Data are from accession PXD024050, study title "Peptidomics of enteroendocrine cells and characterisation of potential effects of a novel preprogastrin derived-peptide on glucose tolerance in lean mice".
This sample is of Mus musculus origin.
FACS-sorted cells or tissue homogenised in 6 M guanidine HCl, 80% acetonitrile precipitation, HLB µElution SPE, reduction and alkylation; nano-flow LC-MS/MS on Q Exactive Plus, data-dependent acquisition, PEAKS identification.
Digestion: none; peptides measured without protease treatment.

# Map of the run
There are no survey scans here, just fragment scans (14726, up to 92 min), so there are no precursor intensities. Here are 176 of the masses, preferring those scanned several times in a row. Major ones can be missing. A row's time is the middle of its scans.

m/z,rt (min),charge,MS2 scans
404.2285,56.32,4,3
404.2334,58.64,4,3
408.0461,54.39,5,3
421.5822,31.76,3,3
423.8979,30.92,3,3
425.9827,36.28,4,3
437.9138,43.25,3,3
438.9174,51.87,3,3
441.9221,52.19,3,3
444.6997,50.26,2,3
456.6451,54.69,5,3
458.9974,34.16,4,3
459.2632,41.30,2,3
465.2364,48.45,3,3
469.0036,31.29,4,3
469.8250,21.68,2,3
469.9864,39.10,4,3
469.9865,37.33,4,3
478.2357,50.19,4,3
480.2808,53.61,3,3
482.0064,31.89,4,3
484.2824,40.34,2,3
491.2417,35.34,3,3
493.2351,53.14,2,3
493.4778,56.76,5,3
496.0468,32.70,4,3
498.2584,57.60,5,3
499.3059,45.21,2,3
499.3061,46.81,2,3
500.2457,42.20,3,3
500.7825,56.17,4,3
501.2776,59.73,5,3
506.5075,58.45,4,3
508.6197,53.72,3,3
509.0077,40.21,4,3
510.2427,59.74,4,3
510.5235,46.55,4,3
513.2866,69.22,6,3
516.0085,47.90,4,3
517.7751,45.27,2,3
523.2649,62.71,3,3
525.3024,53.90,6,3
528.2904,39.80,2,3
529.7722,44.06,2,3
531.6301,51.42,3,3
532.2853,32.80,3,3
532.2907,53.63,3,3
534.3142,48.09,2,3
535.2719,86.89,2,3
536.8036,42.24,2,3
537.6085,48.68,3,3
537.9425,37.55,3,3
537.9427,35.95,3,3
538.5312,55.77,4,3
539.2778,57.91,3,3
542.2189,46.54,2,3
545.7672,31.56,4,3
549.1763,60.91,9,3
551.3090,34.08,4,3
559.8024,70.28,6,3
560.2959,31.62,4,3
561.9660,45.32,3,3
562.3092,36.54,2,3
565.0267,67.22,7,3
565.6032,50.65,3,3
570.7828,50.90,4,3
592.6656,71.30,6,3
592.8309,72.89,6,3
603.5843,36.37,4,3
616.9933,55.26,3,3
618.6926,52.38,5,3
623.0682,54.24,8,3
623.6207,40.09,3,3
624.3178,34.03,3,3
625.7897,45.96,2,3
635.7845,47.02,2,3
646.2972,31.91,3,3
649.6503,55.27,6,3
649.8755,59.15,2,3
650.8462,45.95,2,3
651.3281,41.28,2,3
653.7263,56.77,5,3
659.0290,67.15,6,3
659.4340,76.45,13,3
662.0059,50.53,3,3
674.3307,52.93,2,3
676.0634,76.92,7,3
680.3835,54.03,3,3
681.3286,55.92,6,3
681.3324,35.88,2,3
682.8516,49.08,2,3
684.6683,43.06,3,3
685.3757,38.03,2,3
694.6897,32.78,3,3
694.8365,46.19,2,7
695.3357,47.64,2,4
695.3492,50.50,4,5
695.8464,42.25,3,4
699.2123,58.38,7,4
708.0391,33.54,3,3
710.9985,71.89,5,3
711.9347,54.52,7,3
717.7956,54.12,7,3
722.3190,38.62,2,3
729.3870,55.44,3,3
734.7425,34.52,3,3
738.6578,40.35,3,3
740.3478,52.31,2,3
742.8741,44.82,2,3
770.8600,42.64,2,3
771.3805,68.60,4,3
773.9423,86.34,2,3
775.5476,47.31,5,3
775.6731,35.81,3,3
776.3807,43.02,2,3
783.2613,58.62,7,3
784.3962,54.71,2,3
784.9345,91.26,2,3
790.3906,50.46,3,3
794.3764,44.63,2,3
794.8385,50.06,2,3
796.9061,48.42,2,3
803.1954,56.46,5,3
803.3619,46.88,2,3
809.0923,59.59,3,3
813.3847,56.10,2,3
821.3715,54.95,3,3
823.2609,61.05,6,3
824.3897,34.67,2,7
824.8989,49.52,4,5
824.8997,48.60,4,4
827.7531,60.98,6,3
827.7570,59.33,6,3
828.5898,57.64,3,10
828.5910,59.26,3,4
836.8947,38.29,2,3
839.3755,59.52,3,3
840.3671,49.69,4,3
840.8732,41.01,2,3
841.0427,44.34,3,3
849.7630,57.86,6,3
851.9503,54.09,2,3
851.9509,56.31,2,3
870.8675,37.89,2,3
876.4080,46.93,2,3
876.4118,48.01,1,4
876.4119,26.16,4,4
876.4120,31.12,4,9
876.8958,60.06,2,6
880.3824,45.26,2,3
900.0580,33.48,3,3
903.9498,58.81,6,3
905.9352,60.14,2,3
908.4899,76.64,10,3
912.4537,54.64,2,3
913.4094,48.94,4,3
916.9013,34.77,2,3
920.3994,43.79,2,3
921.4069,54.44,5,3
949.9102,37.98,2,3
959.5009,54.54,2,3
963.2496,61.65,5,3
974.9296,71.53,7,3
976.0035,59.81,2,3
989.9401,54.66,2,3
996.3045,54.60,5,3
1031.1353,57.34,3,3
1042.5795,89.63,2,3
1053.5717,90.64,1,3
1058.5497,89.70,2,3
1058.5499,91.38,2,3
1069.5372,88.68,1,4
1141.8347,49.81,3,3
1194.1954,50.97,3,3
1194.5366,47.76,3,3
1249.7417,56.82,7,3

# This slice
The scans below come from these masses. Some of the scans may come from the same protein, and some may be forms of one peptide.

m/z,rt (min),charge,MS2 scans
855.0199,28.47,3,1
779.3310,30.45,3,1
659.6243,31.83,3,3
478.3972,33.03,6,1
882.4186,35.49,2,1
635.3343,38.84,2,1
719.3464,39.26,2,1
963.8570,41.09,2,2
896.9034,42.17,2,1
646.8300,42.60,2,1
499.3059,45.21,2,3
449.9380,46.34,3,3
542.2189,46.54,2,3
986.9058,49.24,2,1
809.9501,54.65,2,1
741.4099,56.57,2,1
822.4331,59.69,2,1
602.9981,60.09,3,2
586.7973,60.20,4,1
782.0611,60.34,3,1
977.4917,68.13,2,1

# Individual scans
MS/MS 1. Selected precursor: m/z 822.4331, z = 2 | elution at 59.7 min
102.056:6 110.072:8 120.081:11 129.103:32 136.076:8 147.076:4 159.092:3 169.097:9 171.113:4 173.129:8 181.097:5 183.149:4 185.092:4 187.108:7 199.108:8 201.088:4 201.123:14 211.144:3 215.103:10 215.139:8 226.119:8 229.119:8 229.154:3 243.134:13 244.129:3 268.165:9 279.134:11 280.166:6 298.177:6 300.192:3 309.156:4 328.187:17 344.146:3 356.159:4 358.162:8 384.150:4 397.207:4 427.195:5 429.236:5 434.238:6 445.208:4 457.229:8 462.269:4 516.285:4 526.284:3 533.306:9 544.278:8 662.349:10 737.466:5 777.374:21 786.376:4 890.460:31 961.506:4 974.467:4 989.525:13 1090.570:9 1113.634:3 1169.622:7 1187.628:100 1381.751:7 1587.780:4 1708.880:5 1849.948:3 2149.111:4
Best hit: VDLEPTVIDEVRTGT
Certainty: 0.90
Lower-ranked matches: none close
Assigned peaks:
102.056 6 y1-H2O
110.072 8 ?
120.081 11 ?
129.103 32 ?
136.076 8 ?
147.076 4 ?
159.092 3 ?
169.097 9 ?
171.113 4 internal-PT-CO
173.129 8 internal-TV-CO
181.097 5 internal-PT-H2O
183.149 4 ?
185.092 4 ?
187.108 7 a2
199.108 8 internal-PT
201.088 4 ?
201.123 14 internal-TV
211.144 3 ?
215.103 10 b2
215.139 8 internal-LE-CO
226.119 8 ?
229.119 8 internal-DL
229.154 3 ?
243.134 13 internal-LE
244.129 3 ?
268.165 9 ?
279.134 11 ?
280.166 6 internal-PTV-H2O
298.177 6 internal-PTV
300.192 3 a3
309.156 4 ?
328.187 17 b3
344.146 3 internal-DEV
356.159 4 ?
358.162 8 internal-DLE
384.150 4 ?
397.207 4 ?
427.195 5 ?
429.236 5 a4
434.238 6 y4
445.208 4 ?
457.229 8 b4
462.269 4 ?
516.285 4 ?
526.284 3 internal-PTVID
533.306 9 y5
544.278 8 ?
662.349 10 y6
737.466 5 ?
777.374 21 y7
786.376 4 ?
890.460 31 y8
961.506 4 ?
974.467 4 ?
989.525 13 y9
1090.570 9 y10
1113.634 3 ?
1169.622 7 y11-H2O
1187.628 100 y11
1381.751 7 ?
1587.780 4 ?
1708.880 5 ?
1849.948 3 ?
2149.111 4 ?

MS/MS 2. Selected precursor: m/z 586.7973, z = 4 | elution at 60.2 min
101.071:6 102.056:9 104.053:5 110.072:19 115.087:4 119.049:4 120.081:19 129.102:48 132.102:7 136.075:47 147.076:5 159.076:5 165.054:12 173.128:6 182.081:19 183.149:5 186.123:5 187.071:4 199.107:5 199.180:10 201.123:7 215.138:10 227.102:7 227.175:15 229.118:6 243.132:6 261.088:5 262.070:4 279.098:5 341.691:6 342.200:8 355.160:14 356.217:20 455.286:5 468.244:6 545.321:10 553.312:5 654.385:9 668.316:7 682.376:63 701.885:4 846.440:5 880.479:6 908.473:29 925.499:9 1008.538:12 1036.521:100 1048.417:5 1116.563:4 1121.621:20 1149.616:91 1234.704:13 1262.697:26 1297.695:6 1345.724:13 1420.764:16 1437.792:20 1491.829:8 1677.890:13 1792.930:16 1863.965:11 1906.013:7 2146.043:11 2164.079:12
Best hit: RQLFHPEQLITGKEDAANNY
Certainty: 0.99
Lower-ranked matches: none close
Assigned peaks:
101.071 6 imm. Q
102.056 9 imm. E
104.053 5 ?
110.072 19 imm. H
115.087 4 ?
119.049 4 ?
120.081 19 imm. F
129.102 48 ?
132.102 7 ?
136.075 47 imm. Y
147.076 5 ?
159.076 5 internal-TG
165.054 12 ?
173.128 6 ?
182.081 19 y1
183.149 5 ?
186.123 5 internal-GK
187.071 4 internal-DA
199.107 5 internal-PE-CO
199.180 10 internal-LI-CO
201.123 7 ?
215.138 10 internal-IT
227.102 7 internal-PE
227.175 15 internal-LI
229.118 6 ?
243.132 6 ?
261.088 5 ?
262.070 4 ?
279.098 5 y2-NH3
341.691 6 b5^2+
342.200 8 ?
355.160 14 internal-PEQ
356.217 20 ?
455.286 5 ?
468.244 6 internal-PEQL
545.321 10 b4
553.312 5 ?
654.385 9 a5
668.316 7 ?
682.376 63 b5
701.885 4 b12-H2O^2+
846.440 5 ?
880.479 6 a7
908.473 29 b7
925.499 9 ?
1008.538 12 a8
1036.521 100 b8
1048.417 5 ?
1116.563 4 ?
1121.621 20 a9
1149.616 91 b9
1234.704 13 a10
1262.697 26 b10
1297.695 6 ?
1345.724 13 b11-H2O
1420.764 16 b12
1437.792 20 ?
1491.829 8 ?
1677.890 13 b14
1792.930 16 b15
1863.965 11 b16
1906.013 7 ?
2146.043 11 b19-NH3
2164.079 12 ?

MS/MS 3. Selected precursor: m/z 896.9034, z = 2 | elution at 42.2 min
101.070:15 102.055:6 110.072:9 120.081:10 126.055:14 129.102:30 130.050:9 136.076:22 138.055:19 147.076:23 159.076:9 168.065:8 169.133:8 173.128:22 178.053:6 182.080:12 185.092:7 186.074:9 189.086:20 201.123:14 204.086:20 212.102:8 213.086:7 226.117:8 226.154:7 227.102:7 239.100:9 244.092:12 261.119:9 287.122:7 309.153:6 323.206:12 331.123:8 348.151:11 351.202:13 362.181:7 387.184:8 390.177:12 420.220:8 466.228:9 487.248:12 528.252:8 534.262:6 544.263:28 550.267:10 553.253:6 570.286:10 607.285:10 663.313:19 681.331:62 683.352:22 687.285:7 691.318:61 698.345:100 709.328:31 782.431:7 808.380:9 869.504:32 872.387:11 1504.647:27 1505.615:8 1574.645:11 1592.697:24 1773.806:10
Best hit: SALDSTSSSMQPGPVSNQ
Certainty: 0.90
Lower-ranked matches: none close
Assigned peaks:
101.070 15 imm. Q
102.055 6 ?
110.072 9 ?
120.081 10 ?
126.055 14 ?
129.102 30 ?
130.050 9 y1-NH3
136.076 22 ?
138.055 19 ?
147.076 23 y1
159.076 9 b2
168.065 8 ?
169.133 8 ?
173.128 22 ?
178.053 6 ?
182.080 12 ?
185.092 7 ?
186.074 9 ?
189.086 20 ?
201.123 14 ?
204.086 20 ?
212.102 8 ?
213.086 7 ?
226.117 8 ?
226.154 7 ?
227.102 7 ?
239.100 9 ?
244.092 12 y2-NH3
261.119 9 y2
287.122 7 ?
309.153 6 ?
323.206 12 ?
331.123 8 y3-NH3
348.151 11 y3
351.202 13 internal-PGPV
362.181 7 ?
387.184 8 b4
390.177 12 ?
420.220 8 ?
466.228 9 ?
487.248 12 ?
528.252 8 ?
534.262 6 ?
544.263 28 y5
550.267 10 ?
553.253 6 ?
570.286 10 ?
607.285 10 ?
663.313 19 ?
681.331 62 ?
683.352 22 ?
687.285 7 ?
691.318 61 ?
698.345 100 y7
709.328 31 ?
782.431 7 ?
808.380 9 ?
869.504 32 ?
872.387 11 ?
1504.647 27 ?
1505.615 8 ?
1574.645 11 ?
1592.697 24 ?
1773.806 10 ?

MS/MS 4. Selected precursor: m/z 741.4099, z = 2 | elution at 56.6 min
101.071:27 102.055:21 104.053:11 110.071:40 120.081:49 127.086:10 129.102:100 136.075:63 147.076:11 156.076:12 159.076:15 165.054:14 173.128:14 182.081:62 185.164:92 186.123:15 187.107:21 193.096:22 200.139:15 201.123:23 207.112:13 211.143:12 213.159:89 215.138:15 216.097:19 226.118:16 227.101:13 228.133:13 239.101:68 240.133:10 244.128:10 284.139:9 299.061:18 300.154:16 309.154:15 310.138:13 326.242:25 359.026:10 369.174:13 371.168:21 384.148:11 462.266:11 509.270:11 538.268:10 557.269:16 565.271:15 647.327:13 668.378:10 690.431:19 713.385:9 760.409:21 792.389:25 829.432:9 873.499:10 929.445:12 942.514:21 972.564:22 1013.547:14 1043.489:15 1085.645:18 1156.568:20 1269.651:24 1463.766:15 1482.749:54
Best hit: VIILNHPGQISAGY
Certainty: 0.99
Lower-ranked matches: none close
Assigned peaks:
101.071 27 imm. Q
102.055 21 ?
104.053 11 ?
110.071 40 imm. H
120.081 49 ?
127.086 10 ?
129.102 100 ?
136.075 63 imm. Y
147.076 11 ?
156.076 12 ?
159.076 15 internal-SA
165.054 14 ?
173.128 14 internal-IS-CO
182.081 62 y1
185.164 92 a2
186.123 15 ?
187.107 21 ?
193.096 22 ?
200.139 15 internal-LN-CO
201.123 23 internal-IS
207.112 13 ?
211.143 12 ?
213.159 89 b2
215.138 15 ?
216.097 19 internal-SAG
226.118 16 ?
227.101 13 ?
228.133 13 internal-LN
239.101 68 y2
240.133 10 ?
244.128 10 ?
284.139 9 ?
299.061 18 ?
300.154 16 ?
309.154 15 ?
310.138 13 y3
326.242 25 b3
359.026 10 ?
369.174 13 ?
371.168 21 ?
384.148 11 ?
462.266 11 ?
509.270 11 ?
538.268 10 ?
557.269 16 ?
565.271 15 ?
647.327 13 ?
668.378 10 ?
690.431 19 b6
713.385 9 ?
760.409 21 ?
792.389 25 y8
829.432 9 ?
873.499 10 ?
929.445 12 y9
942.514 21 ?
972.564 22 b9
1013.547 14 ?
1043.489 15 y10
1085.645 18 b10
1156.568 20 y11
1269.651 24 y12
1463.766 15 ?
1482.749 54 ?

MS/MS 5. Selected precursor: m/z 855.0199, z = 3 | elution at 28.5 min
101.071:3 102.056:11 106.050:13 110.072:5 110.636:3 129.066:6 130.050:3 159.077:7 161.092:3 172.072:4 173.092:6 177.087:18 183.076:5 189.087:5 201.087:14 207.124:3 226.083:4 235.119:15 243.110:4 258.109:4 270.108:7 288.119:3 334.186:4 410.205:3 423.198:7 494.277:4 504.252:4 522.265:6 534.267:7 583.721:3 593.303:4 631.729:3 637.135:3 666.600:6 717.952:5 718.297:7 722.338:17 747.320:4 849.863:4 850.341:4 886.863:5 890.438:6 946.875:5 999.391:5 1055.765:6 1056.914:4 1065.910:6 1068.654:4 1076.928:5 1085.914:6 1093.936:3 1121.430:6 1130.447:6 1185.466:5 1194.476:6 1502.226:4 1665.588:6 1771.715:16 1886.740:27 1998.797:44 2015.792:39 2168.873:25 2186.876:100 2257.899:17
Best hit: STPHVAEPAENEHDEQDENGAEAS
Certainty: 0.99
Lower-ranked matches: none close
Assigned peaks:
101.071 3 imm. Q
102.056 11 imm. E
106.050 13 y1
110.072 5 imm. H
110.636 3 ?
129.066 6 internal-GA
130.050 3 ?
159.077 7 y2-H2O
161.092 3 a2
172.072 4 internal-NG
173.092 6 internal-AE-CO
177.087 18 y2
183.076 5 internal-AE-H2O
189.087 5 b2
201.087 14 internal-AE
207.124 3 internal-PH-CO
226.083 4 ?
235.119 15 internal-PH
243.110 4 internal-NGA
258.109 4 internal-EQ
270.108 7 ?
288.119 3 y3-H2O
334.186 4 internal-PHV
410.205 3 b8^2+
423.198 7 b4
494.277 4 ?
504.252 4 b5-H2O
522.265 6 b5
534.267 7 internal-PHVAE
583.721 3 ?
593.303 4 b6
631.729 3 ?
637.135 3 ?
666.600 6 ?
717.952 5 ?
718.297 7 ?
722.338 17 b7
747.320 4 ?
849.863 4 ?
850.341 4 ?
886.863 5 ?
890.438 6 b9
946.875 5 ?
999.391 5 b18-H2O^2+
1055.765 6 ?
1056.914 4 b19-NH3^2+
1065.910 6 ?
1068.654 4 ?
1076.928 5 ?
1085.914 6 ?
1093.936 3 b20^2+
1121.430 6 ?
1130.447 6 y21-H2O^2+
1185.466 5 b22-NH3^2+
1194.476 6 ?
1502.226 4 ?
1665.588 6 ?
1771.715 16 ?
1886.740 27 ?
1998.797 44 b18-NH3
2015.792 39 b18
2168.873 25 b20-H2O
2186.876 100 b20
2257.899 17 b21

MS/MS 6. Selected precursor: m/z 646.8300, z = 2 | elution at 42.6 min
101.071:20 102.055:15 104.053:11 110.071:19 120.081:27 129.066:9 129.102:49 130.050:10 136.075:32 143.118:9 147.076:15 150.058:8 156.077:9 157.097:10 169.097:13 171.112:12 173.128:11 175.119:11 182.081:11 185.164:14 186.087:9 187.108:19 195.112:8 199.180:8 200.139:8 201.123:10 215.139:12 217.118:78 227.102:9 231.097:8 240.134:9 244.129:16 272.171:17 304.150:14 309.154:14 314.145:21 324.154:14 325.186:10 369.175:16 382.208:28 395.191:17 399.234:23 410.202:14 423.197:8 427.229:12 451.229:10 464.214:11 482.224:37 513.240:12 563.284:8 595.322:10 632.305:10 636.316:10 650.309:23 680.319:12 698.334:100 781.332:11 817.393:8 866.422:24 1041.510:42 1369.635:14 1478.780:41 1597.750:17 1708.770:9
Best hit: AGQGIPAPPEASPT
Certainty: 0.90
Lower-ranked matches: none close
Assigned peaks:
101.071 20 a2
102.055 15 y1-H2O
104.053 11 ?
110.071 19 ?
120.081 27 ?
129.066 9 b2
129.102 49 ?
130.050 10 ?
136.075 32 ?
143.118 9 ?
147.076 15 ?
150.058 8 ?
156.077 9 ?
157.097 10 ?
169.097 13 ?
171.112 12 ?
173.128 11 ?
175.119 11 ?
182.081 11 ?
185.164 14 ?
186.087 9 ?
187.108 19 ?
195.112 8 ?
199.180 8 ?
200.139 8 ?
201.123 10 ?
215.139 12 ?
217.118 78 y2
227.102 9 ?
231.097 8 ?
240.134 9 ?
244.129 16 ?
272.171 17 ?
304.150 14 y3
309.154 14 ?
314.145 21 b4
324.154 14 internal-PPE
325.186 10 ?
369.175 16 ?
382.208 28 ?
395.191 17 internal-APPE
399.234 23 a5
410.202 14 b5-NH3
423.197 8 ?
427.229 12 b5
451.229 10 ?
464.214 11 ?
482.224 37 internal-PPEAS
513.240 12 ?
563.284 8 internal-PAPPEA
595.322 10 b7
632.305 10 ?
636.316 10 ?
650.309 23 ?
680.319 12 y7-H2O
698.334 100 y7
781.332 11 ?
817.393 8 ?
866.422 24 y9
1041.510 42 ?
1369.635 14 ?
1478.780 41 ?
1597.750 17 ?
1708.770 9 ?

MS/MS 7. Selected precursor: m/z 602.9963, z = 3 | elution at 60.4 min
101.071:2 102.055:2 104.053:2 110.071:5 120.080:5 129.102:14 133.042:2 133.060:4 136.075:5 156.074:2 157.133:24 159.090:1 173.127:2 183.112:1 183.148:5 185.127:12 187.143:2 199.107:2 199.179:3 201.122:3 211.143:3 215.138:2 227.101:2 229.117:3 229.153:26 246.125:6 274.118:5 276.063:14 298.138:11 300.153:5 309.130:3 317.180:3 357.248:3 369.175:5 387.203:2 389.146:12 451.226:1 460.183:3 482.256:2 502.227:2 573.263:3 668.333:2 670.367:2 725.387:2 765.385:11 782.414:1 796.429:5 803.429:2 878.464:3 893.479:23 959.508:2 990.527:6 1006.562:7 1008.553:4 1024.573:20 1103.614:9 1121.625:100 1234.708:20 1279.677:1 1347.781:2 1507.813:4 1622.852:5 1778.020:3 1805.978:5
Best hit: ALDC[Carbamidomethyl]ILPPTRPTDKPL
Certainty: 0.99
Lower-ranked matches: none close
Assigned peaks:
101.071 2 ?
102.055 2 ?
104.053 2 ?
110.071 5 ?
120.080 5 ?
129.102 14 ?
133.042 2 imm. C(cam)
133.060 4 ?
136.075 5 ?
156.074 2 ?
157.133 24 a2
159.090 1 ?
173.127 2 ?
183.112 1 ?
183.148 5 ?
185.127 12 b2
187.143 2 ?
199.107 2 internal-PT
199.179 3 ?
201.122 3 internal-LD-CO
211.143 3 y2-H2O
215.138 2 ?
227.101 2 ?
229.117 3 internal-LD
229.153 26 y2
246.125 6 internal-C[Carbamidomethyl]I-CO
274.118 5 internal-C[Carbamidomethyl]I
276.063 14 internal-DC[Carbamidomethyl]
298.138 11 ?
300.153 5 b3
309.130 3 ?
317.180 3 ?
357.248 3 y3
369.175 5 ?
387.203 2 internal-C[Carbamidomethyl]IL
389.146 12 internal-LDC[Carbamidomethyl]
451.226 1 ?
460.183 3 b4
482.256 2 ?
502.227 2 internal-LDC[Carbamidomethyl]I
573.263 3 b5
668.333 2 b6-H2O
670.367 2 y6
725.387 2 ?
765.385 11 b7-H2O
782.414 1 ?
796.429 5 ?
803.429 2 ?
878.464 3 ?
893.479 23 ?
959.508 2 ?
990.527 6 ?
1006.562 7 y9-H2O
1008.553 4 ?
1024.573 20 y9
1103.614 9 y10-H2O
1121.625 100 y10
1234.708 20 y11
1279.677 1 ?
1347.781 2 y12
1507.813 4 y13
1622.852 5 y14
1778.020 3 ?
1805.978 5 ?

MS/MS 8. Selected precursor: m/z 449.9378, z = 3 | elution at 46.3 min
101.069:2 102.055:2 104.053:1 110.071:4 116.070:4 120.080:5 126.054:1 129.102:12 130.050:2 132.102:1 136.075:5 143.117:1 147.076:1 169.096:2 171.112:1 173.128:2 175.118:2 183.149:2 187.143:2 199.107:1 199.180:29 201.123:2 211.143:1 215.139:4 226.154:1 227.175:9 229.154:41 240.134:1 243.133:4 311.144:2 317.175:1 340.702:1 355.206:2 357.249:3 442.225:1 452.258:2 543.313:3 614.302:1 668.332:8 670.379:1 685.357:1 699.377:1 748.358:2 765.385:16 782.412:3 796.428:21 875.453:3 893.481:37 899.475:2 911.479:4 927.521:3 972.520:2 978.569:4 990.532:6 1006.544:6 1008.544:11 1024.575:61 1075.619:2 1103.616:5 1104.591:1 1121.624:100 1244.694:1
Relative to scan 7, this peptide measures about 459.18 Da lighter. The peaks in common include that scan's y2, y3, y6, y9 and y10.
Best hit: ILPPTRPTDKPL
Certainty: 0.99
Lower-ranked matches: none close
Assigned peaks:
101.069 2 ?
102.055 2 ?
104.053 1 ?
110.071 4 ?
116.070 4 ?
120.080 5 ?
126.054 1 ?
129.102 12 ?
130.050 2 ?
132.102 1 y1
136.075 5 ?
143.117 1 ?
147.076 1 ?
169.096 2 ?
171.112 1 internal-PT-CO
173.128 2 ?
175.118 2 ?
183.149 2 ?
187.143 2 ?
199.107 1 internal-PT
199.180 29 a2
201.123 2 ?
211.143 1 y2-H2O
215.139 4 ?
226.154 1 internal-KP
227.175 9 b2
229.154 41 y2
240.134 1 ?
243.133 4 ?
311.144 2 ?
317.175 1 ?
340.702 1 ?
355.206 2 internal-PTR
357.249 3 y3
442.225 1 internal-PTDK
452.258 2 internal-PPTR
543.313 3 ?
614.302 1 ?
668.332 8 internal-PTRPTD
670.379 1 y6
685.357 1 ?
699.377 1 ?
748.358 2 ?
765.385 16 ?
782.412 3 ?
796.428 21 ?
875.453 3 ?
893.481 37 ?
899.475 2 ?
911.479 4 ?
927.521 3 y8
972.520 2 ?
978.569 4 ?
990.532 6 ?
1006.544 6 ?
1008.544 11 ?
1024.575 61 y9
1075.619 2 ?
1103.616 5 y10-H2O
1104.591 1 y10-NH3
1121.624 100 y10
1244.694 1 ?

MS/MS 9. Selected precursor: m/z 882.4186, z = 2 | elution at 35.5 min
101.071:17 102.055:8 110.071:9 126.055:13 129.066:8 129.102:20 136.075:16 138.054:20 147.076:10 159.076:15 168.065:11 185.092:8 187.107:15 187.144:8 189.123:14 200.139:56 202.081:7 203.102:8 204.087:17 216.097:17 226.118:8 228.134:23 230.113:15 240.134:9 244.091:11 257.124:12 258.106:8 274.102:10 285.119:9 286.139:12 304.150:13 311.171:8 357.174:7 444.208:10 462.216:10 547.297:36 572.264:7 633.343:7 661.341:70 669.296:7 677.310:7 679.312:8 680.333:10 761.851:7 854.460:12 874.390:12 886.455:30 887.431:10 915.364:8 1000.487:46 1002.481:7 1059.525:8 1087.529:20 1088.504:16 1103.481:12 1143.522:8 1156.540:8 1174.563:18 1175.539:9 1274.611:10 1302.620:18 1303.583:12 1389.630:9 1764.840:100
Best hit: NIYRNPQNSSQSADGL
Certainty: 0.99
Lower-ranked matches: none close
Assigned peaks:
101.071 17 imm. Q
102.055 8 ?
110.071 9 ?
126.055 13 ?
129.066 8 ?
129.102 20 ?
136.075 16 imm. Y
138.054 20 ?
147.076 10 ?
159.076 15 internal-SA
168.065 11 ?
185.092 8 ?
187.107 15 ?
187.144 8 ?
189.123 14 y2
200.139 56 a2
202.081 7 internal-NS
203.102 8 ?
204.087 17 ?
216.097 17 internal-SQ
226.118 8 internal-PQ
228.134 23 b2
230.113 15 ?
240.134 9 ?
244.091 11 internal-ADG
257.124 12 ?
258.106 8 ?
274.102 10 internal-SAD
285.119 9 ?
286.139 12 y3-H2O
304.150 13 y3
311.171 8 ?
357.174 7 y4-H2O
444.208 10 y5-H2O
462.216 10 y5
547.297 36 b4
572.264 7 y6-H2O
633.343 7 a5
661.341 70 b5
669.296 7 ?
677.310 7 y7
679.312 8 ?
680.333 10 ?
761.851 7 ?
854.460 12 ?
874.390 12 ?
886.455 30 b7
887.431 10 ?
915.364 8 ?
1000.487 46 b8
1002.481 7 ?
1059.525 8 a9
1087.529 20 b9
1088.504 16 ?
1103.481 12 y11
1143.522 8 ?
1156.540 8 b10-H2O
1174.563 18 b10
1175.539 9 ?
1274.611 10 ?
1302.620 18 b11
1303.583 12 ?
1389.630 9 b12
1764.840 100 ?

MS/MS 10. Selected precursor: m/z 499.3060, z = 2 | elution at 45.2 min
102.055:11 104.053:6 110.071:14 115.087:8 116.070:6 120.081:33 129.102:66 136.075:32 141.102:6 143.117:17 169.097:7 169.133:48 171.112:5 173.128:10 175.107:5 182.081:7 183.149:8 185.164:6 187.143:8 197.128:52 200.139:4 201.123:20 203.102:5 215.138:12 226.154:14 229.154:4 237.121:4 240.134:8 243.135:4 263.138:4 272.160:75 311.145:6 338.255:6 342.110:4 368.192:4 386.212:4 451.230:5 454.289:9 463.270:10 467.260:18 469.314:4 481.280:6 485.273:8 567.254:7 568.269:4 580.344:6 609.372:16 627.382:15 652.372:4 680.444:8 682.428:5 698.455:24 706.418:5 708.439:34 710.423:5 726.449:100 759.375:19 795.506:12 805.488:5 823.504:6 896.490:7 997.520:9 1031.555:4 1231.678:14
Best hit: KIGGIGTVPVG
Certainty: 0.90
Lower-ranked matches: none close
Assigned peaks:
102.055 11 ?
104.053 6 ?
110.071 14 ?
115.087 8 ?
116.070 6 ?
120.081 33 ?
129.102 66 ?
136.075 32 ?
141.102 6 ?
143.117 17 ?
169.097 7 ?
169.133 48 ?
171.112 5 ?
173.128 10 ?
175.107 5 y2
182.081 7 ?
183.149 8 ?
185.164 6 ?
187.143 8 ?
197.128 52 ?
200.139 4 ?
201.123 20 ?
203.102 5 ?
215.138 12 ?
226.154 14 b5-H2O^2+
229.154 4 ?
237.121 4 ?
240.134 8 ?
243.135 4 ?
263.138 4 ?
272.160 75 y3
311.145 6 ?
338.255 6 ?
342.110 4 ?
368.192 4 ?
386.212 4 ?
451.230 5 ?
454.289 9 ?
463.270 10 ?
467.260 18 ?
469.314 4 b5
481.280 6 ?
485.273 8 ?
567.254 7 ?
568.269 4 ?
580.344 6 ?
609.372 16 b7-H2O
627.382 15 b7
652.372 4 ?
680.444 8 ?
682.428 5 ?
698.455 24 a8
706.418 5 ?
708.439 34 b8-H2O
710.423 5 ?
726.449 100 b8
759.375 19 ?
795.506 12 a9
805.488 5 b9-H2O
823.504 6 b9
896.490 7 ?
997.520 9 ?
1031.555 4 ?
1231.678 14 ?

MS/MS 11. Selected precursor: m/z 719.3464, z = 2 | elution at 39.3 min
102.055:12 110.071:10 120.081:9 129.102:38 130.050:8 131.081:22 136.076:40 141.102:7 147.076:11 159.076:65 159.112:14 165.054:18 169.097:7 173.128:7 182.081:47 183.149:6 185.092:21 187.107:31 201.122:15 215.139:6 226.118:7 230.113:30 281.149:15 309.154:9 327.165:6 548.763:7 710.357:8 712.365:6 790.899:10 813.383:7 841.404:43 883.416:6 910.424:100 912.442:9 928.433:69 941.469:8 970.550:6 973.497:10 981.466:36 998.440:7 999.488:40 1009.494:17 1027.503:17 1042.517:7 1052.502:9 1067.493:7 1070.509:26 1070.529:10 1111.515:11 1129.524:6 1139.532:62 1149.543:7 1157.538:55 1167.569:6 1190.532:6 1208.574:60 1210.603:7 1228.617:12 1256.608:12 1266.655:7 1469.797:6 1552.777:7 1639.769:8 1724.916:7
Best hit: SAAPLDRETESVY
Certainty: 0.99
Lower-ranked matches: none close
Assigned peaks:
102.055 12 imm. E
110.071 10 ?
120.081 9 ?
129.102 38 ?
130.050 8 ?
131.081 22 a2
136.076 40 imm. Y
141.102 7 internal-AP-CO
147.076 11 ?
159.076 65 b2
159.112 14 internal-SV-CO
165.054 18 ?
169.097 7 internal-AP
173.128 7 ?
182.081 47 y1
183.149 6 ?
185.092 21 ?
187.107 31 internal-SV
201.122 15 ?
215.139 6 ?
226.118 7 ?
230.113 30 b3
281.149 15 y2
309.154 9 b4-H2O
327.165 6 b4
548.763 7 ?
710.357 8 ?
712.365 6 internal-PLDRET
790.899 10 ?
813.383 7 ?
841.404 43 ?
883.416 6 y7
910.424 100 ?
912.442 9 ?
928.433 69 ?
941.469 8 b9
970.550 6 ?
973.497 10 ?
981.466 36 ?
998.440 7 y8
999.488 40 ?
1009.494 17 ?
1027.503 17 ?
1042.517 7 a10
1052.502 9 b10-H2O
1067.493 7 ?
1070.509 26 b10
1070.529 10 ?
1111.515 11 y9
1129.524 6 ?
1139.532 62 b11-H2O
1149.543 7 ?
1157.538 55 b11
1167.569 6 ?
1190.532 6 ?
1208.574 60 y10
1210.603 7 ?
1228.617 12 a12
1256.608 12 b12
1266.655 7 ?
1469.797 6 ?
1552.777 7 ?
1639.769 8 ?
1724.916 7 ?

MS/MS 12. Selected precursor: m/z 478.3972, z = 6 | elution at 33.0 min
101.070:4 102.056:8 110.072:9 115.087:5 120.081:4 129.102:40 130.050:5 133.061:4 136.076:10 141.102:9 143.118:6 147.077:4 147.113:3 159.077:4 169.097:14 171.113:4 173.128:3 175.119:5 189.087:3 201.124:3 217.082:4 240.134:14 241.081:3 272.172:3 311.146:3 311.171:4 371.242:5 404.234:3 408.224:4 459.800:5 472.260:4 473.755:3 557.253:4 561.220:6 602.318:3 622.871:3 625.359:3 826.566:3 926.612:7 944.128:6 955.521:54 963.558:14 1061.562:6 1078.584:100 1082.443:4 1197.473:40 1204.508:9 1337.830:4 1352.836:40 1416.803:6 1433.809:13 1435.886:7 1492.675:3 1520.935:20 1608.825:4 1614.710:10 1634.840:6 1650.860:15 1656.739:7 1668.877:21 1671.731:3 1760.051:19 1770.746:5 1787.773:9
Best hit: SSRDDYSRDDYRRDDRGPPQRPR
Certainty: 0.90
Lower-ranked matches: none close
Assigned peaks:
101.070 4 imm. Q
102.056 8 ?
110.072 9 ?
115.087 5 ?
120.081 4 ?
129.102 40 ?
130.050 5 ?
133.061 4 ?
136.076 10 imm. Y
141.102 9 ?
143.118 6 ?
147.077 4 a2
147.113 3 ?
159.077 4 ?
169.097 14 ?
171.113 4 ?
173.128 3 ?
175.119 5 y1
189.087 3 ?
201.124 3 ?
217.082 4 ?
240.134 14 ?
241.081 3 ?
272.172 3 y2
311.146 3 ?
311.171 4 ?
371.242 5 ?
404.234 3 y7^2+
408.224 4 ?
459.800 5 ?
472.260 4 ?
473.755 3 ?
557.253 4 ?
561.220 6 b5
602.318 3 ?
622.871 3 ?
625.359 3 ?
826.566 3 ?
926.612 7 ?
944.128 6 ?
955.521 54 ?
963.558 14 y8
1061.562 6 y9-NH3
1078.584 100 y9
1082.443 4 b9
1197.473 40 b10
1204.508 9 ?
1337.830 4 ?
1352.836 40 ?
1416.803 6 ?
1433.809 13 ?
1435.886 7 ?
1492.675 3 ?
1520.935 20 ?
1608.825 4 ?
1614.710 10 ?
1634.840 6 ?
1650.860 15 y13-H2O
1656.739 7 ?
1668.877 21 y13
1671.731 3 ?
1760.051 19 ?
1770.746 5 b14-NH3
1787.773 9 b14

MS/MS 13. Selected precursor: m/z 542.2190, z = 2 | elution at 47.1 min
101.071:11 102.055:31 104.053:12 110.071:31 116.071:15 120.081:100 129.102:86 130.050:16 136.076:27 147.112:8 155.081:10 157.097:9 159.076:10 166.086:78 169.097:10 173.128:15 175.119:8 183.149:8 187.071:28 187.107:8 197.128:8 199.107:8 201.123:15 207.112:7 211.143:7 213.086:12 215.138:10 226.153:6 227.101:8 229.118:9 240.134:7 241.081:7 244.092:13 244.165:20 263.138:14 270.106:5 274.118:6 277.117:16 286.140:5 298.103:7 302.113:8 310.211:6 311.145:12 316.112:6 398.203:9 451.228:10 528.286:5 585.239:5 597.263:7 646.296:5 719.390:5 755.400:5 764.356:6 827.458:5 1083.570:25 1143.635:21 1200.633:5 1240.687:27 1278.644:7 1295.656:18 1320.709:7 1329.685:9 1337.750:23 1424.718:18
Best hit: VGEGMEEGEF
Certainty: 0.90
Lower-ranked matches: none close
Assigned peaks:
101.071 11 ?
102.055 31 imm. E
104.053 12 imm. M
110.071 31 ?
116.071 15 ?
120.081 100 imm. F
129.102 86 a2
130.050 16 ?
136.076 27 ?
147.112 8 ?
155.081 10 ?
157.097 9 b2
159.076 10 ?
166.086 78 y1
169.097 10 ?
173.128 15 ?
175.119 8 ?
183.149 8 ?
187.071 28 ?
187.107 8 ?
197.128 8 ?
199.107 8 ?
201.123 15 ?
207.112 7 ?
211.143 7 ?
213.086 12 ?
215.138 10 ?
226.153 6 ?
227.101 8 ?
229.118 9 ?
240.134 7 ?
241.081 7 ?
244.092 13 internal-GEG
244.165 20 ?
263.138 14 ?
270.106 5 ?
274.118 6 ?
277.117 16 y2-H2O
286.140 5 b3
298.103 7 internal-EEG-H2O
302.113 8 ?
310.211 6 ?
311.145 12 ?
316.112 6 internal-EEG
398.203 9 ?
451.228 10 ?
528.286 5 ?
585.239 5 b6-H2O
597.263 7 ?
646.296 5 ?
719.390 5 ?
755.400 5 ?
764.356 6 ?
827.458 5 ?
1083.570 25 ?
1143.635 21 ?
1200.633 5 ?
1240.687 27 ?
1278.644 7 ?
1295.656 18 ?
1320.709 7 ?
1329.685 9 ?
1337.750 23 ?
1424.718 18 ?

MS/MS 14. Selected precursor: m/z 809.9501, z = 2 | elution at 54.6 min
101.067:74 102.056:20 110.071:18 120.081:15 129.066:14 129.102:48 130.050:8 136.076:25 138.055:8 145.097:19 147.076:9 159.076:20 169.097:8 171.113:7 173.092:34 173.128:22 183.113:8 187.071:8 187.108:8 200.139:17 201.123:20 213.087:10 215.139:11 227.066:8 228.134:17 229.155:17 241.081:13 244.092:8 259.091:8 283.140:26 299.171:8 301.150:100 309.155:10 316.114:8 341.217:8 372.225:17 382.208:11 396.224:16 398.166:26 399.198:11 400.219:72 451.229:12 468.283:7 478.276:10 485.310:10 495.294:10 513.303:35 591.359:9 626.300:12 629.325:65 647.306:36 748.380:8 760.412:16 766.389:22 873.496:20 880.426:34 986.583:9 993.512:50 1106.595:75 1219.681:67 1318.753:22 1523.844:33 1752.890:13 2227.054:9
Best hit: TAQVIILNHPGQISAG
Certainty: 0.99
Lower-ranked matches: none close
Assigned peaks:
101.067 74 ?
102.056 20 ?
110.071 18 imm. H
120.081 15 ?
129.066 14 y2-H2O
129.102 48 ?
130.050 8 ?
136.076 25 ?
138.055 8 ?
145.097 19 a2
147.076 9 y2
159.076 20 internal-SA
169.097 8 ?
171.113 7 ?
173.092 34 b2
173.128 22 internal-IS-CO
183.113 8 internal-IS-H2O
187.071 8 ?
187.108 8 ?
200.139 17 internal-QV-CO
201.123 20 internal-IS
213.087 10 ?
215.139 11 ?
227.066 8 ?
228.134 17 internal-QV
229.155 17 ?
241.081 13 ?
244.092 8 ?
259.091 8 ?
283.140 26 b3-H2O
299.171 8 internal-AQV
301.150 100 b3
309.155 10 ?
316.114 8 ?
341.217 8 internal-QVI
372.225 17 a4
382.208 11 b4-H2O
396.224 16 internal-PGQI
398.166 26 ?
399.198 11 ?
400.219 72 b4
451.229 12 ?
468.283 7 ?
478.276 10 internal-ILNH
485.310 10 a5
495.294 10 b5-H2O
513.303 35 b5
591.359 9 ?
626.300 12 ?
629.325 65 y7
647.306 36 ?
748.380 8 y8-H2O
760.412 16 ?
766.389 22 y8
873.496 20 ?
880.426 34 y9
986.583 9 ?
993.512 50 y10
1106.595 75 y11
1219.681 67 y12
1318.753 22 y13
1523.844 33 ?
1752.890 13 ?
2227.054 9 ?

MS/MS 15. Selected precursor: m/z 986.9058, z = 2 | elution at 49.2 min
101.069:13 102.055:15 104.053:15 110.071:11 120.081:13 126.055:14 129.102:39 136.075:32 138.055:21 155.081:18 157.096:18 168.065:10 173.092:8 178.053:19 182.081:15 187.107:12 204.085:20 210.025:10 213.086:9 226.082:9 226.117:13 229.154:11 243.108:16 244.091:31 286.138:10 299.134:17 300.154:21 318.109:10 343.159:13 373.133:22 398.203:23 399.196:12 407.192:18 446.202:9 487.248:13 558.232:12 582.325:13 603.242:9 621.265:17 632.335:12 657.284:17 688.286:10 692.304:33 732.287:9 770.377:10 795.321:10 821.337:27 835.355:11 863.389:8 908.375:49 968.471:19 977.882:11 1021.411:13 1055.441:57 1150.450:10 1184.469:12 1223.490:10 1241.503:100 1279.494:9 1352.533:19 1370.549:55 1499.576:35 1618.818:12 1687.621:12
Against scan 13, this peptide measures about 889.37 Da heavier. The peaks in common include scan 13's b2 and b3. Shifted by that mass: that scan's y1 to 1055.441 (y9 here).
Best hit: VGEGMEEGEFSEAREDMA
Certainty: 0.90
Lower-ranked matches: none close
Assigned peaks:
101.069 13 ?
102.055 15 imm. E
104.053 15 imm. M
110.071 11 ?
120.081 13 imm. F
126.055 14 ?
129.102 39 a2
136.075 32 ?
138.055 21 ?
155.081 18 ?
157.096 18 b2
168.065 10 ?
173.092 8 ?
178.053 19 ?
182.081 15 ?
187.107 12 ?
204.085 20 ?
210.025 10 ?
213.086 9 ?
226.082 9 internal-GEG-H2O
226.117 13 ?
229.154 11 ?
243.108 16 ?
244.091 31 internal-GEG
286.138 10 b3
299.134 17 ?
300.154 21 ?
318.109 10 y3-H2O
343.159 13 b4
373.133 22 ?
398.203 23 ?
399.196 12 ?
407.192 18 ?
446.202 9 ?
487.248 13 ?
558.232 12 ?
582.325 13 ?
603.242 9 b6
621.265 17 y5
632.335 12 ?
657.284 17 ?
688.286 10 ?
692.304 33 y6
732.287 9 b7
770.377 10 ?
795.321 10 ?
821.337 27 y7
835.355 11 ?
863.389 8 ?
908.375 49 y8
968.471 19 ?
977.882 11 parent-H2O^2+
1021.411 13 ?
1055.441 57 y9
1150.450 10 ?
1184.469 12 ?
1223.490 10 y11-H2O
1241.503 100 y11
1279.494 9 ?
1352.533 19 b13
1370.549 55 y12
1499.576 35 y13
1618.818 12 ?
1687.621 12 ?

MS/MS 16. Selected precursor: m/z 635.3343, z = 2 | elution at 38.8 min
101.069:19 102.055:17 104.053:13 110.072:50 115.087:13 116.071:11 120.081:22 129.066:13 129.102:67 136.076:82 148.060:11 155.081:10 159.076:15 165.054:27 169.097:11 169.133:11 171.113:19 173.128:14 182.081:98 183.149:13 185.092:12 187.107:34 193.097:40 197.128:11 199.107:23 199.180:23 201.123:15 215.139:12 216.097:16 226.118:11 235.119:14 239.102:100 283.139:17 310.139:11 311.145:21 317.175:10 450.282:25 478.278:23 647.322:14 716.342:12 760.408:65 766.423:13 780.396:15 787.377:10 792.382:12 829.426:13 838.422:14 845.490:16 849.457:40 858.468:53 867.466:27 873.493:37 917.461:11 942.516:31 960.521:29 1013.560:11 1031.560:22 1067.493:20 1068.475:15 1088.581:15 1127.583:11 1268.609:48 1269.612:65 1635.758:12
Relative to scan 4, the neutral mass is about 212.15 Da lighter. Shared peaks include that scan's y1, y2, y3 and y8. Shifted by that mass: scan 4's b6 to 478.278 (b4 here), b9 to 760.408 (b7 here), b10 to 873.493 (b8 here).
Best hit: ILNHPGQISAGY
Certainty: 0.99
Lower-ranked matches: none close
Assigned peaks:
101.069 19 imm. Q
102.055 17 ?
104.053 13 ?
110.072 50 imm. H
115.087 13 ?
116.071 11 ?
120.081 22 ?
129.066 13 ?
129.102 67 ?
136.076 82 imm. Y
148.060 11 ?
155.081 10 ?
159.076 15 ?
165.054 27 ?
169.097 11 ?
169.133 11 ?
171.113 19 ?
173.128 14 ?
182.081 98 y1
183.149 13 ?
185.092 12 ?
187.107 34 ?
193.097 40 ?
197.128 11 ?
199.107 23 ?
199.180 23 a2
201.123 15 ?
215.139 12 ?
216.097 16 internal-SAG
226.118 11 ?
235.119 14 ?
239.102 100 y2
283.139 17 internal-PGQ
310.139 11 y3
311.145 21 ?
317.175 10 ?
450.282 25 a4
478.278 23 b4
647.322 14 ?
716.342 12 ?
760.408 65 b7
766.423 13 ?
780.396 15 ?
787.377 10 ?
792.382 12 y8
829.426 13 ?
838.422 14 ?
845.490 16 ?
849.457 40 ?
858.468 53 ?
867.466 27 ?
873.493 37 b8
917.461 11 ?
942.516 31 b9-H2O
960.521 29 b9
1013.560 11 ?
1031.560 22 b10
1067.493 20 ?
1068.475 15 ?
1088.581 15 b11
1127.583 11 ?
1268.609 48 ?
1269.612 65 ?
1635.758 12 ?

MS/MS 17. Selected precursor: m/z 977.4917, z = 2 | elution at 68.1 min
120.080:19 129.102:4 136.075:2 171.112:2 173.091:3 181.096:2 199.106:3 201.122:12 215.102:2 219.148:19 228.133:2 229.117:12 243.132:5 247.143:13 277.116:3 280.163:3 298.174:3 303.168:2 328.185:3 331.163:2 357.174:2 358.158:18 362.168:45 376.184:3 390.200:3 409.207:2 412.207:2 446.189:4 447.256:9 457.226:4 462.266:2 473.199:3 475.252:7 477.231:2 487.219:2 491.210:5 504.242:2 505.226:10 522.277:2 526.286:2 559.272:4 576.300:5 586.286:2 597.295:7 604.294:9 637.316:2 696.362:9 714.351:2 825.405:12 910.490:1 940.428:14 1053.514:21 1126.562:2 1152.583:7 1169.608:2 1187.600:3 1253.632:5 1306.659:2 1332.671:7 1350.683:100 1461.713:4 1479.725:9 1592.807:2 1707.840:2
Best hit: FVDLEPTVIDEVRTGTY
Certainty: 0.99
Lower-ranked matches: none close
Assigned peaks:
120.080 19 imm. F
129.102 4 ?
136.075 2 imm. Y
171.112 2 internal-PT-CO
173.091 3 ?
181.096 2 internal-PT-H2O
199.106 3 internal-PT
201.122 12 internal-TV
215.102 2 internal-VD
219.148 19 a2
228.133 2 ?
229.117 12 internal-DL
243.132 5 internal-LE
247.143 13 b2
277.116 3 ?
280.163 3 internal-PTV-H2O
298.174 3 internal-PTV
303.168 2 ?
328.185 3 internal-VDL
331.163 2 ?
357.174 2 ?
358.158 18 internal-DLE
362.168 45 b3
376.184 3 ?
390.200 3 ?
409.207 2 ?
412.207 2 ?
446.189 4 ?
447.256 9 a4
457.226 4 internal-VDLE
462.266 2 ?
473.199 3 ?
475.252 7 b4
477.231 2 ?
487.219 2 ?
491.210 5 ?
504.242 2 ?
505.226 10 ?
522.277 2 ?
526.286 2 internal-PTVID
559.272 4 ?
576.300 5 a5
586.286 2 b5-H2O
597.295 7 y5
604.294 9 b5
637.316 2 ?
696.362 9 y6
714.351 2 ?
825.405 12 y7
910.490 1 ?
940.428 14 y8
1053.514 21 y9
1126.562 2 ?
1152.583 7 y10
1169.608 2 ?
1187.600 3 ?
1253.632 5 y11
1306.659 2 ?
1332.671 7 y12-H2O
1350.683 100 y12
1461.713 4 y13-H2O
1479.725 9 y13
1592.807 2 y14
1707.840 2 y15

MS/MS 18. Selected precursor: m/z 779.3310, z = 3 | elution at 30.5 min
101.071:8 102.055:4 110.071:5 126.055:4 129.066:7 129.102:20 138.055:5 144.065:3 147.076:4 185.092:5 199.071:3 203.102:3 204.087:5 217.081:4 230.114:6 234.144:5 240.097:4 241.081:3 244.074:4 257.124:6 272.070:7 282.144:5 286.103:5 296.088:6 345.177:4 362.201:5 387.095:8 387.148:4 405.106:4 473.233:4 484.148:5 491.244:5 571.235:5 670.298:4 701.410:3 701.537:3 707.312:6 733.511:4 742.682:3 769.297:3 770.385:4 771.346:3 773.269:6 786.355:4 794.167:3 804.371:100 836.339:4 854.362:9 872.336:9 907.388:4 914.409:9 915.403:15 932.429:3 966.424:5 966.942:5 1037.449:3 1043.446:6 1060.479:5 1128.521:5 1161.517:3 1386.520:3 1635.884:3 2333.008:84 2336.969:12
Best hit: EC[Carbamidomethyl]DPPSSVSDTTQQPSEEQSK
Certainty: 0.99
Lower-ranked matches: none close
Assigned peaks:
101.071 8 imm. Q
102.055 4 a1
110.071 5 ?
126.055 4 ?
129.066 7 ?
129.102 20 y1-H2O
138.055 5 ?
144.065 3 ?
147.076 4 ?
185.092 5 internal-PS
199.071 3 internal-DT-H2O
203.102 3 internal-TT
204.087 5 ?
217.081 4 internal-DT
230.114 6 internal-TQ
234.144 5 y2
240.097 4 ?
241.081 3 ?
244.074 4 ?
257.124 6 internal-QQ
272.070 7 b2-H2O
282.144 5 internal-PPS
286.103 5 ?
296.088 6 ?
345.177 4 y3-NH3
362.201 5 y3
387.095 8 b3-H2O
387.148 4 internal-EEQ
405.106 4 b3
473.233 4 y4-H2O
484.148 5 b4-H2O
491.244 5 y4
571.235 5 internal-PSEEQ
670.298 4 ?
701.410 3 ?
701.537 3 ?
707.312 6 y6
733.511 4 ?
742.682 3 ?
769.297 3 ?
770.385 4 ?
771.346 3 ?
773.269 6 b7
786.355 4 y7-H2O
794.167 3 ?
804.371 100 y7
836.339 4 ?
854.362 9 ?
872.336 9 b8
907.388 4 ?
914.409 9 y8-H2O
915.403 15 y8-NH3
932.429 3 y8
966.424 5 y18^2+
966.942 5 ?
1037.449 3 ?
1043.446 6 y9-NH3
1060.479 5 y9
1128.521 5 ?
1161.517 3 y10
1386.520 3 b13-H2O
1635.884 3 ?
2333.008 84 ?
2336.969 12 ?

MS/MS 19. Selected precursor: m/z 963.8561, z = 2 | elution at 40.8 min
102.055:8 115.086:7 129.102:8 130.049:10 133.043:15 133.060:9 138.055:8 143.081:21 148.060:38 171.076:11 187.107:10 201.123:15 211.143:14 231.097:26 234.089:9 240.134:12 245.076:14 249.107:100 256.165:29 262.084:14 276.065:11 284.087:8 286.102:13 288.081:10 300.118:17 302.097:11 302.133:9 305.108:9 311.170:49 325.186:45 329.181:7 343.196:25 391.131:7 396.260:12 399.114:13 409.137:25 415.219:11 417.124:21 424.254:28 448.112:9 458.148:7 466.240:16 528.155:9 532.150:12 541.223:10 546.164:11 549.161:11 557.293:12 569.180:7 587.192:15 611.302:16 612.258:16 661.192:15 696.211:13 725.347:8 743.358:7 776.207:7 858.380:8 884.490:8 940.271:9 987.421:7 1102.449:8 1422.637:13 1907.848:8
Best hit: AALSVDGEDEDEGDDC[Carbamidomethyl]TE
Certainty: 0.99
Lower-ranked matches: none close
Assigned peaks:
102.055 8 imm. E
115.086 7 a2
129.102 8 ?
130.049 10 y1-H2O
133.043 15 imm. C(cam)
133.060 9 ?
138.055 8 ?
143.081 21 b2
148.060 38 y1
171.076 11 ?
187.107 10 internal-SV
201.123 15 internal-LS
211.143 14 ?
231.097 26 y2-H2O
234.089 9 internal-C[Carbamidomethyl]T-CO
240.134 12 ?
245.076 14 internal-ED
249.107 100 y2
256.165 29 b3
262.084 14 internal-C[Carbamidomethyl]T
276.065 11 internal-DC[Carbamidomethyl]
284.087 8 internal-DGE-H2O
286.102 13 ?
288.081 10 internal-GDD
300.118 17 ?
302.097 11 internal-DGE
302.133 9 internal-SVD
305.108 9 ?
311.170 49 ?
325.186 45 b4-H2O
329.181 7 ?
343.196 25 b4
391.131 7 y3-H2O
396.260 12 ?
399.114 13 ?
409.137 25 y3
415.219 11 internal-LSVD
417.124 21 internal-DGED
424.254 28 b5-H2O
448.112 9 internal-GDDC[Carbamidomethyl]
458.148 7 ?
466.240 16 ?
528.155 9 ?
532.150 12 ?
541.223 10 ?
546.164 11 ?
549.161 11 ?
557.293 12 b6
569.180 7 ?
587.192 15 ?
611.302 16 ?
612.258 16 ?
661.192 15 ?
696.211 13 y6
725.347 8 b8-H2O
743.358 7 b8
776.207 7 ?
858.380 8 b9
884.490 8 ?
940.271 9 ?
987.421 7 b10
1102.449 8 b11
1422.637 13 ?
1907.848 8 ?

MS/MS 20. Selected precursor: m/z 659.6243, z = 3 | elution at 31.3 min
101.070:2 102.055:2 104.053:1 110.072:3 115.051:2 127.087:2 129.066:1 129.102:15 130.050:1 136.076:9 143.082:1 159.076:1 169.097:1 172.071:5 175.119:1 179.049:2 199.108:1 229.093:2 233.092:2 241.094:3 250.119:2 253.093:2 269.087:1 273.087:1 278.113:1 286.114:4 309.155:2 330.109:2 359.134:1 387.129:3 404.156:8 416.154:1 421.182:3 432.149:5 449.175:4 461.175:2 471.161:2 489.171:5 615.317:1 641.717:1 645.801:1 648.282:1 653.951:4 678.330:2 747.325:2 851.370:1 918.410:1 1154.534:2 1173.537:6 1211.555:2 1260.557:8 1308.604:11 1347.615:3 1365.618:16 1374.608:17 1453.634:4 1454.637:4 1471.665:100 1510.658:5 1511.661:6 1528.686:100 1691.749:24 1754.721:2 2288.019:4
Best hit: GGGGGGDPGGGQRAFTAAAGAAGC[Carbamidomethyl]
Certainty: 0.90
Lower-ranked matches: none close
Assigned peaks:
101.070 2 imm. Q
102.055 2 ?
104.053 1 ?
110.072 3 ?
115.051 2 b2
127.087 2 ?
129.066 1 internal-AG
129.102 15 ?
130.050 1 ?
136.076 9 ?
143.082 1 internal-AA
159.076 1 ?
169.097 1 ?
172.071 5 b3
175.119 1 ?
179.049 2 y1
199.108 1 ?
229.093 2 b4
233.092 2 ?
241.094 3 ?
250.119 2 ?
253.093 2 ?
269.087 1 ?
273.087 1 ?
278.113 1 ?
286.114 4 b5
309.155 2 ?
330.109 2 ?
359.134 1 ?
387.129 3 ?
404.156 8 ?
416.154 1 ?
421.182 3 ?
432.149 5 ?
449.175 4 ?
461.175 2 ?
471.161 2 ?
489.171 5 ?
615.317 1 ?
641.717 1 ?
645.801 1 y14-H2O^2+
648.282 1 y8
653.951 4 parent-NH3^3+
678.330 2 ?
747.325 2 ?
851.370 1 ?
918.410 1 ?
1154.534 2 ?
1173.537 6 ?
1211.555 2 ?
1260.557 8 ?
1308.604 11 y14
1347.615 3 y15-H2O
1365.618 16 y15
1374.608 17 ?
1453.634 4 ?
1454.637 4 b18-NH3
1471.665 100 b18
1510.658 5 ?
1511.661 6 ?
1528.686 100 ?
1691.749 24 y19
1754.721 2 ?
2288.019 4 ?
Another precursor seems to contribute: GGGNYGPGGSGGSGGYGGRSRY/3 at m/z 659.62, with b5 = 449.175 | y12 = 1173.537 | y15 = 1374.608 | y17 = 1528.686

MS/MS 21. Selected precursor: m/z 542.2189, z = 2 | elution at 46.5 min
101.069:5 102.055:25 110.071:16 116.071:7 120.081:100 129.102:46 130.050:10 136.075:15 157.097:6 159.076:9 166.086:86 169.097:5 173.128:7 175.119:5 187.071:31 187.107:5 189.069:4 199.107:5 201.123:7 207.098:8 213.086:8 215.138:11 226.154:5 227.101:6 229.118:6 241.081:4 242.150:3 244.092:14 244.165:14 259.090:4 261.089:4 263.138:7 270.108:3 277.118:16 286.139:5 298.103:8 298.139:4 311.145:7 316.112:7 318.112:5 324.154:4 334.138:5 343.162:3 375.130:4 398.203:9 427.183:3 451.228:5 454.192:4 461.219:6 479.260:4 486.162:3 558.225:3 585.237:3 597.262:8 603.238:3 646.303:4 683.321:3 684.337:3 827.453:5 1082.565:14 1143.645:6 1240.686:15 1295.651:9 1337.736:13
The same precursor as scan 13. Shared peaks include that scan's b2, b3 and y1.
Best hit: VGEGMEEGEF
Certainty: 0.99
Lower-ranked matches: none close
Assigned peaks:
101.069 5 ?
102.055 25 imm. E
110.071 16 ?
116.071 7 ?
120.081 100 imm. F
129.102 46 a2
130.050 10 ?
136.075 15 ?
157.097 6 b2
159.076 9 internal-GE-CO
166.086 86 y1
169.097 5 ?
173.128 7 ?
175.119 5 ?
187.071 31 internal-GE
187.107 5 ?
189.069 4 internal-GM
199.107 5 ?
201.123 7 ?
207.098 8 ?
213.086 8 ?
215.138 11 ?
226.154 5 ?
227.101 6 ?
229.118 6 ?
241.081 4 internal-EE-H2O
242.150 3 ?
244.092 14 internal-GEG
244.165 14 ?
259.090 4 internal-EE
261.089 4 internal-ME
263.138 7 ?
270.108 3 ?
277.118 16 y2-H2O
286.139 5 b3
298.103 8 internal-EEG-H2O
298.139 4 ?
311.145 7 ?
316.112 7 internal-EEG
318.112 5 internal-EGM
324.154 4 ?
334.138 5 y3-H2O
343.162 3 b4
375.130 4 internal-GEGM
398.203 9 ?
427.183 3 ?
451.228 5 ?
454.192 4 ?
461.219 6 ?
479.260 4 ?
486.162 3 ?
558.225 3 ?
585.237 3 b6-H2O
597.262 8 ?
603.238 3 b6
646.303 4 ?
683.321 3 ?
684.337 3 ?
827.453 5 ?
1082.565 14 ?
1143.645 6 ?
1240.686 15 ?
1295.651 9 ?
1337.736 13 ?

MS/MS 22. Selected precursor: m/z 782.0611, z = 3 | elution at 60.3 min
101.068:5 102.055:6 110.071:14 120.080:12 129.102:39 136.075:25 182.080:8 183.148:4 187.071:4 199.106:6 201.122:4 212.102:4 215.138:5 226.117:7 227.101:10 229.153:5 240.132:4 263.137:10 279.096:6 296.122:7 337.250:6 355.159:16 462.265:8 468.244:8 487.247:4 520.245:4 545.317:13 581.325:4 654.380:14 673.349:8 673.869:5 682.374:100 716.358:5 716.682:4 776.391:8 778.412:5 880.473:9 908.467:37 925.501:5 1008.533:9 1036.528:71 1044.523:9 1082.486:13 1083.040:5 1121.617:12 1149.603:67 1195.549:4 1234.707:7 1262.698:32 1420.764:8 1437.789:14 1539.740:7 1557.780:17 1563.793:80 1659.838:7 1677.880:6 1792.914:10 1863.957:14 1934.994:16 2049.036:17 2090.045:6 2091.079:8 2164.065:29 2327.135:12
Same neutral mass as scan 2, in a different charge state and at about the same time. Recurring here: that scan's b8, b9, b10, b12, b14, b15, b16 and y1.
Best hit: RQLFHPEQLITGKEDAANNY
Certainty: 0.99
Lower-ranked matches: none close
Assigned peaks:
101.068 5 ?
102.055 6 imm. E
110.071 14 imm. H
120.080 12 imm. F
129.102 39 ?
136.075 25 imm. Y
182.080 8 y1
183.148 4 ?
187.071 4 internal-DA
199.106 6 internal-PE-CO
201.122 4 ?
212.102 4 ?
215.138 5 internal-IT
226.117 7 ?
227.101 10 internal-PE
229.153 5 ?
240.132 4 ?
263.137 10 ?
279.096 6 y2-NH3
296.122 7 y2
337.250 6 ?
355.159 16 internal-PEQ
462.265 8 ?
468.244 8 internal-PEQL
487.247 4 ?
520.245 4 ?
545.317 13 b4
581.325 4 internal-PEQLI
654.380 14 a5
673.349 8 ?
673.869 5 ?
682.374 100 b5
716.358 5 ?
716.682 4 ?
776.391 8 ?
778.412 5 ?
880.473 9 a7
908.467 37 b7
925.501 5 ?
1008.533 9 a8
1036.528 71 b8
1044.523 9 ?
1082.486 13 ?
1083.040 5 ?
1121.617 12 a9
1149.603 67 b9
1195.549 4 y11
1234.707 7 ?
1262.698 32 b10
1420.764 8 b12
1437.789 14 ?
1539.740 7 ?
1557.780 17 ?
1563.793 80 ?
1659.838 7 ?
1677.880 6 b14
1792.914 10 b15
1863.957 14 b16
1934.994 16 b17
2049.036 17 b18
2090.045 6 ?
2091.079 8 ?
2164.065 29 ?
2327.135 12 ?

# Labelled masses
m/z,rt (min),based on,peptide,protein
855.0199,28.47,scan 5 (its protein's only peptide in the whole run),STPHVAEPAENEHDEQDENGAEAS,Msn (rests on one peptide)
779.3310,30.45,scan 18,EC[Carbamidomethyl]DPPSSVSDTTQQPSEEQSK,Zfand6
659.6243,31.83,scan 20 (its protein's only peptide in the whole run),GGGGGGDPGGGQRAFTAAAGAAGC[Carbamidomethyl],Shb (rests on one peptide)
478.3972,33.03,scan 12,SSRDDYSRDDYRRDDRGPPQRPR,Eif4b
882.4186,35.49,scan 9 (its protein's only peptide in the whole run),NIYRNPQNSSQSADGL,U2af1 (rests on one peptide)
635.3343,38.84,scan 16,ILNHPGQISAGY,Eef1a1 (or a close relative)
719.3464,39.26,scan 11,SAAPLDRETESVY,Cdh17
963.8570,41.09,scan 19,AALSVDGEDEDEGDDC[Carbamidomethyl]TE,Eif4b
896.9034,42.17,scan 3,SALDSTSSSMQPGPVSNQ,Zfand6
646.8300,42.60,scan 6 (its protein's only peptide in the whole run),AGQGIPAPPEASPT,Rad23a (rests on one peptide)
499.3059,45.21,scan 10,KIGGIGTVPVG,Eef1a1 (or a close relative)
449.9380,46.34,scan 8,ILPPTRPTDKPL,Eef1a1 (or a close relative)
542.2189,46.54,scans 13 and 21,VGEGMEEGEF,Tuba1c (or a close relative)
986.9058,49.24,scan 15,VGEGMEEGEFSEAREDMA,Tuba1c (or a close relative)
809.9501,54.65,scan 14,TAQVIILNHPGQISAG,Eef1a1
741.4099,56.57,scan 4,VIILNHPGQISAGY,Eef1a1 (or a close relative)
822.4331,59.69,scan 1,VDLEPTVIDEVRTGT,Tuba1c (or a close relative)
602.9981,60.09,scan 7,ALDC[Carbamidomethyl]ILPPTRPTDKPL,Eef1a1
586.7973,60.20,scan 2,RQLFHPEQLITGKEDAANNY,Tuba1c (or a close relative)
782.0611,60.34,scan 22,RQLFHPEQLITGKEDAANNY,Tuba1c (or a close relative)
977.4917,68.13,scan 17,FVDLEPTVIDEVRTGTY,Tuba1c (or a close relative)

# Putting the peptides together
- Scans 1, 2, 13, 15, 17, 21 and 22: 5 peptides of Tubulin alpha-1C chain (Tuba1c, P68373). These scans cover residues 67-103 and 409-426 of its 449 residues. Each could also come from a close relative.
- Scans 3 and 18: 2 peptides of AN1-type zinc finger protein 6 (Zfand6, Q9DCH6). These scans cover residues 76-93 and 132-152 of its 223 residues.
- Scans 4, 7, 8, 10, 14 and 16: 6 peptides of Elongation factor 1-alpha 1 (Eef1a1, P10126). These scans cover residues 231-246, 255-265 and 341-357 of its 462 residues. 4 of the peptides could also come from a close relative.
- Scans 12 and 19: 2 peptides of Eukaryotic translation initiation factor 4B (Eif4b, Q8BGD9). These scans cover residues 311-333 and 594-611 of its 611 residues.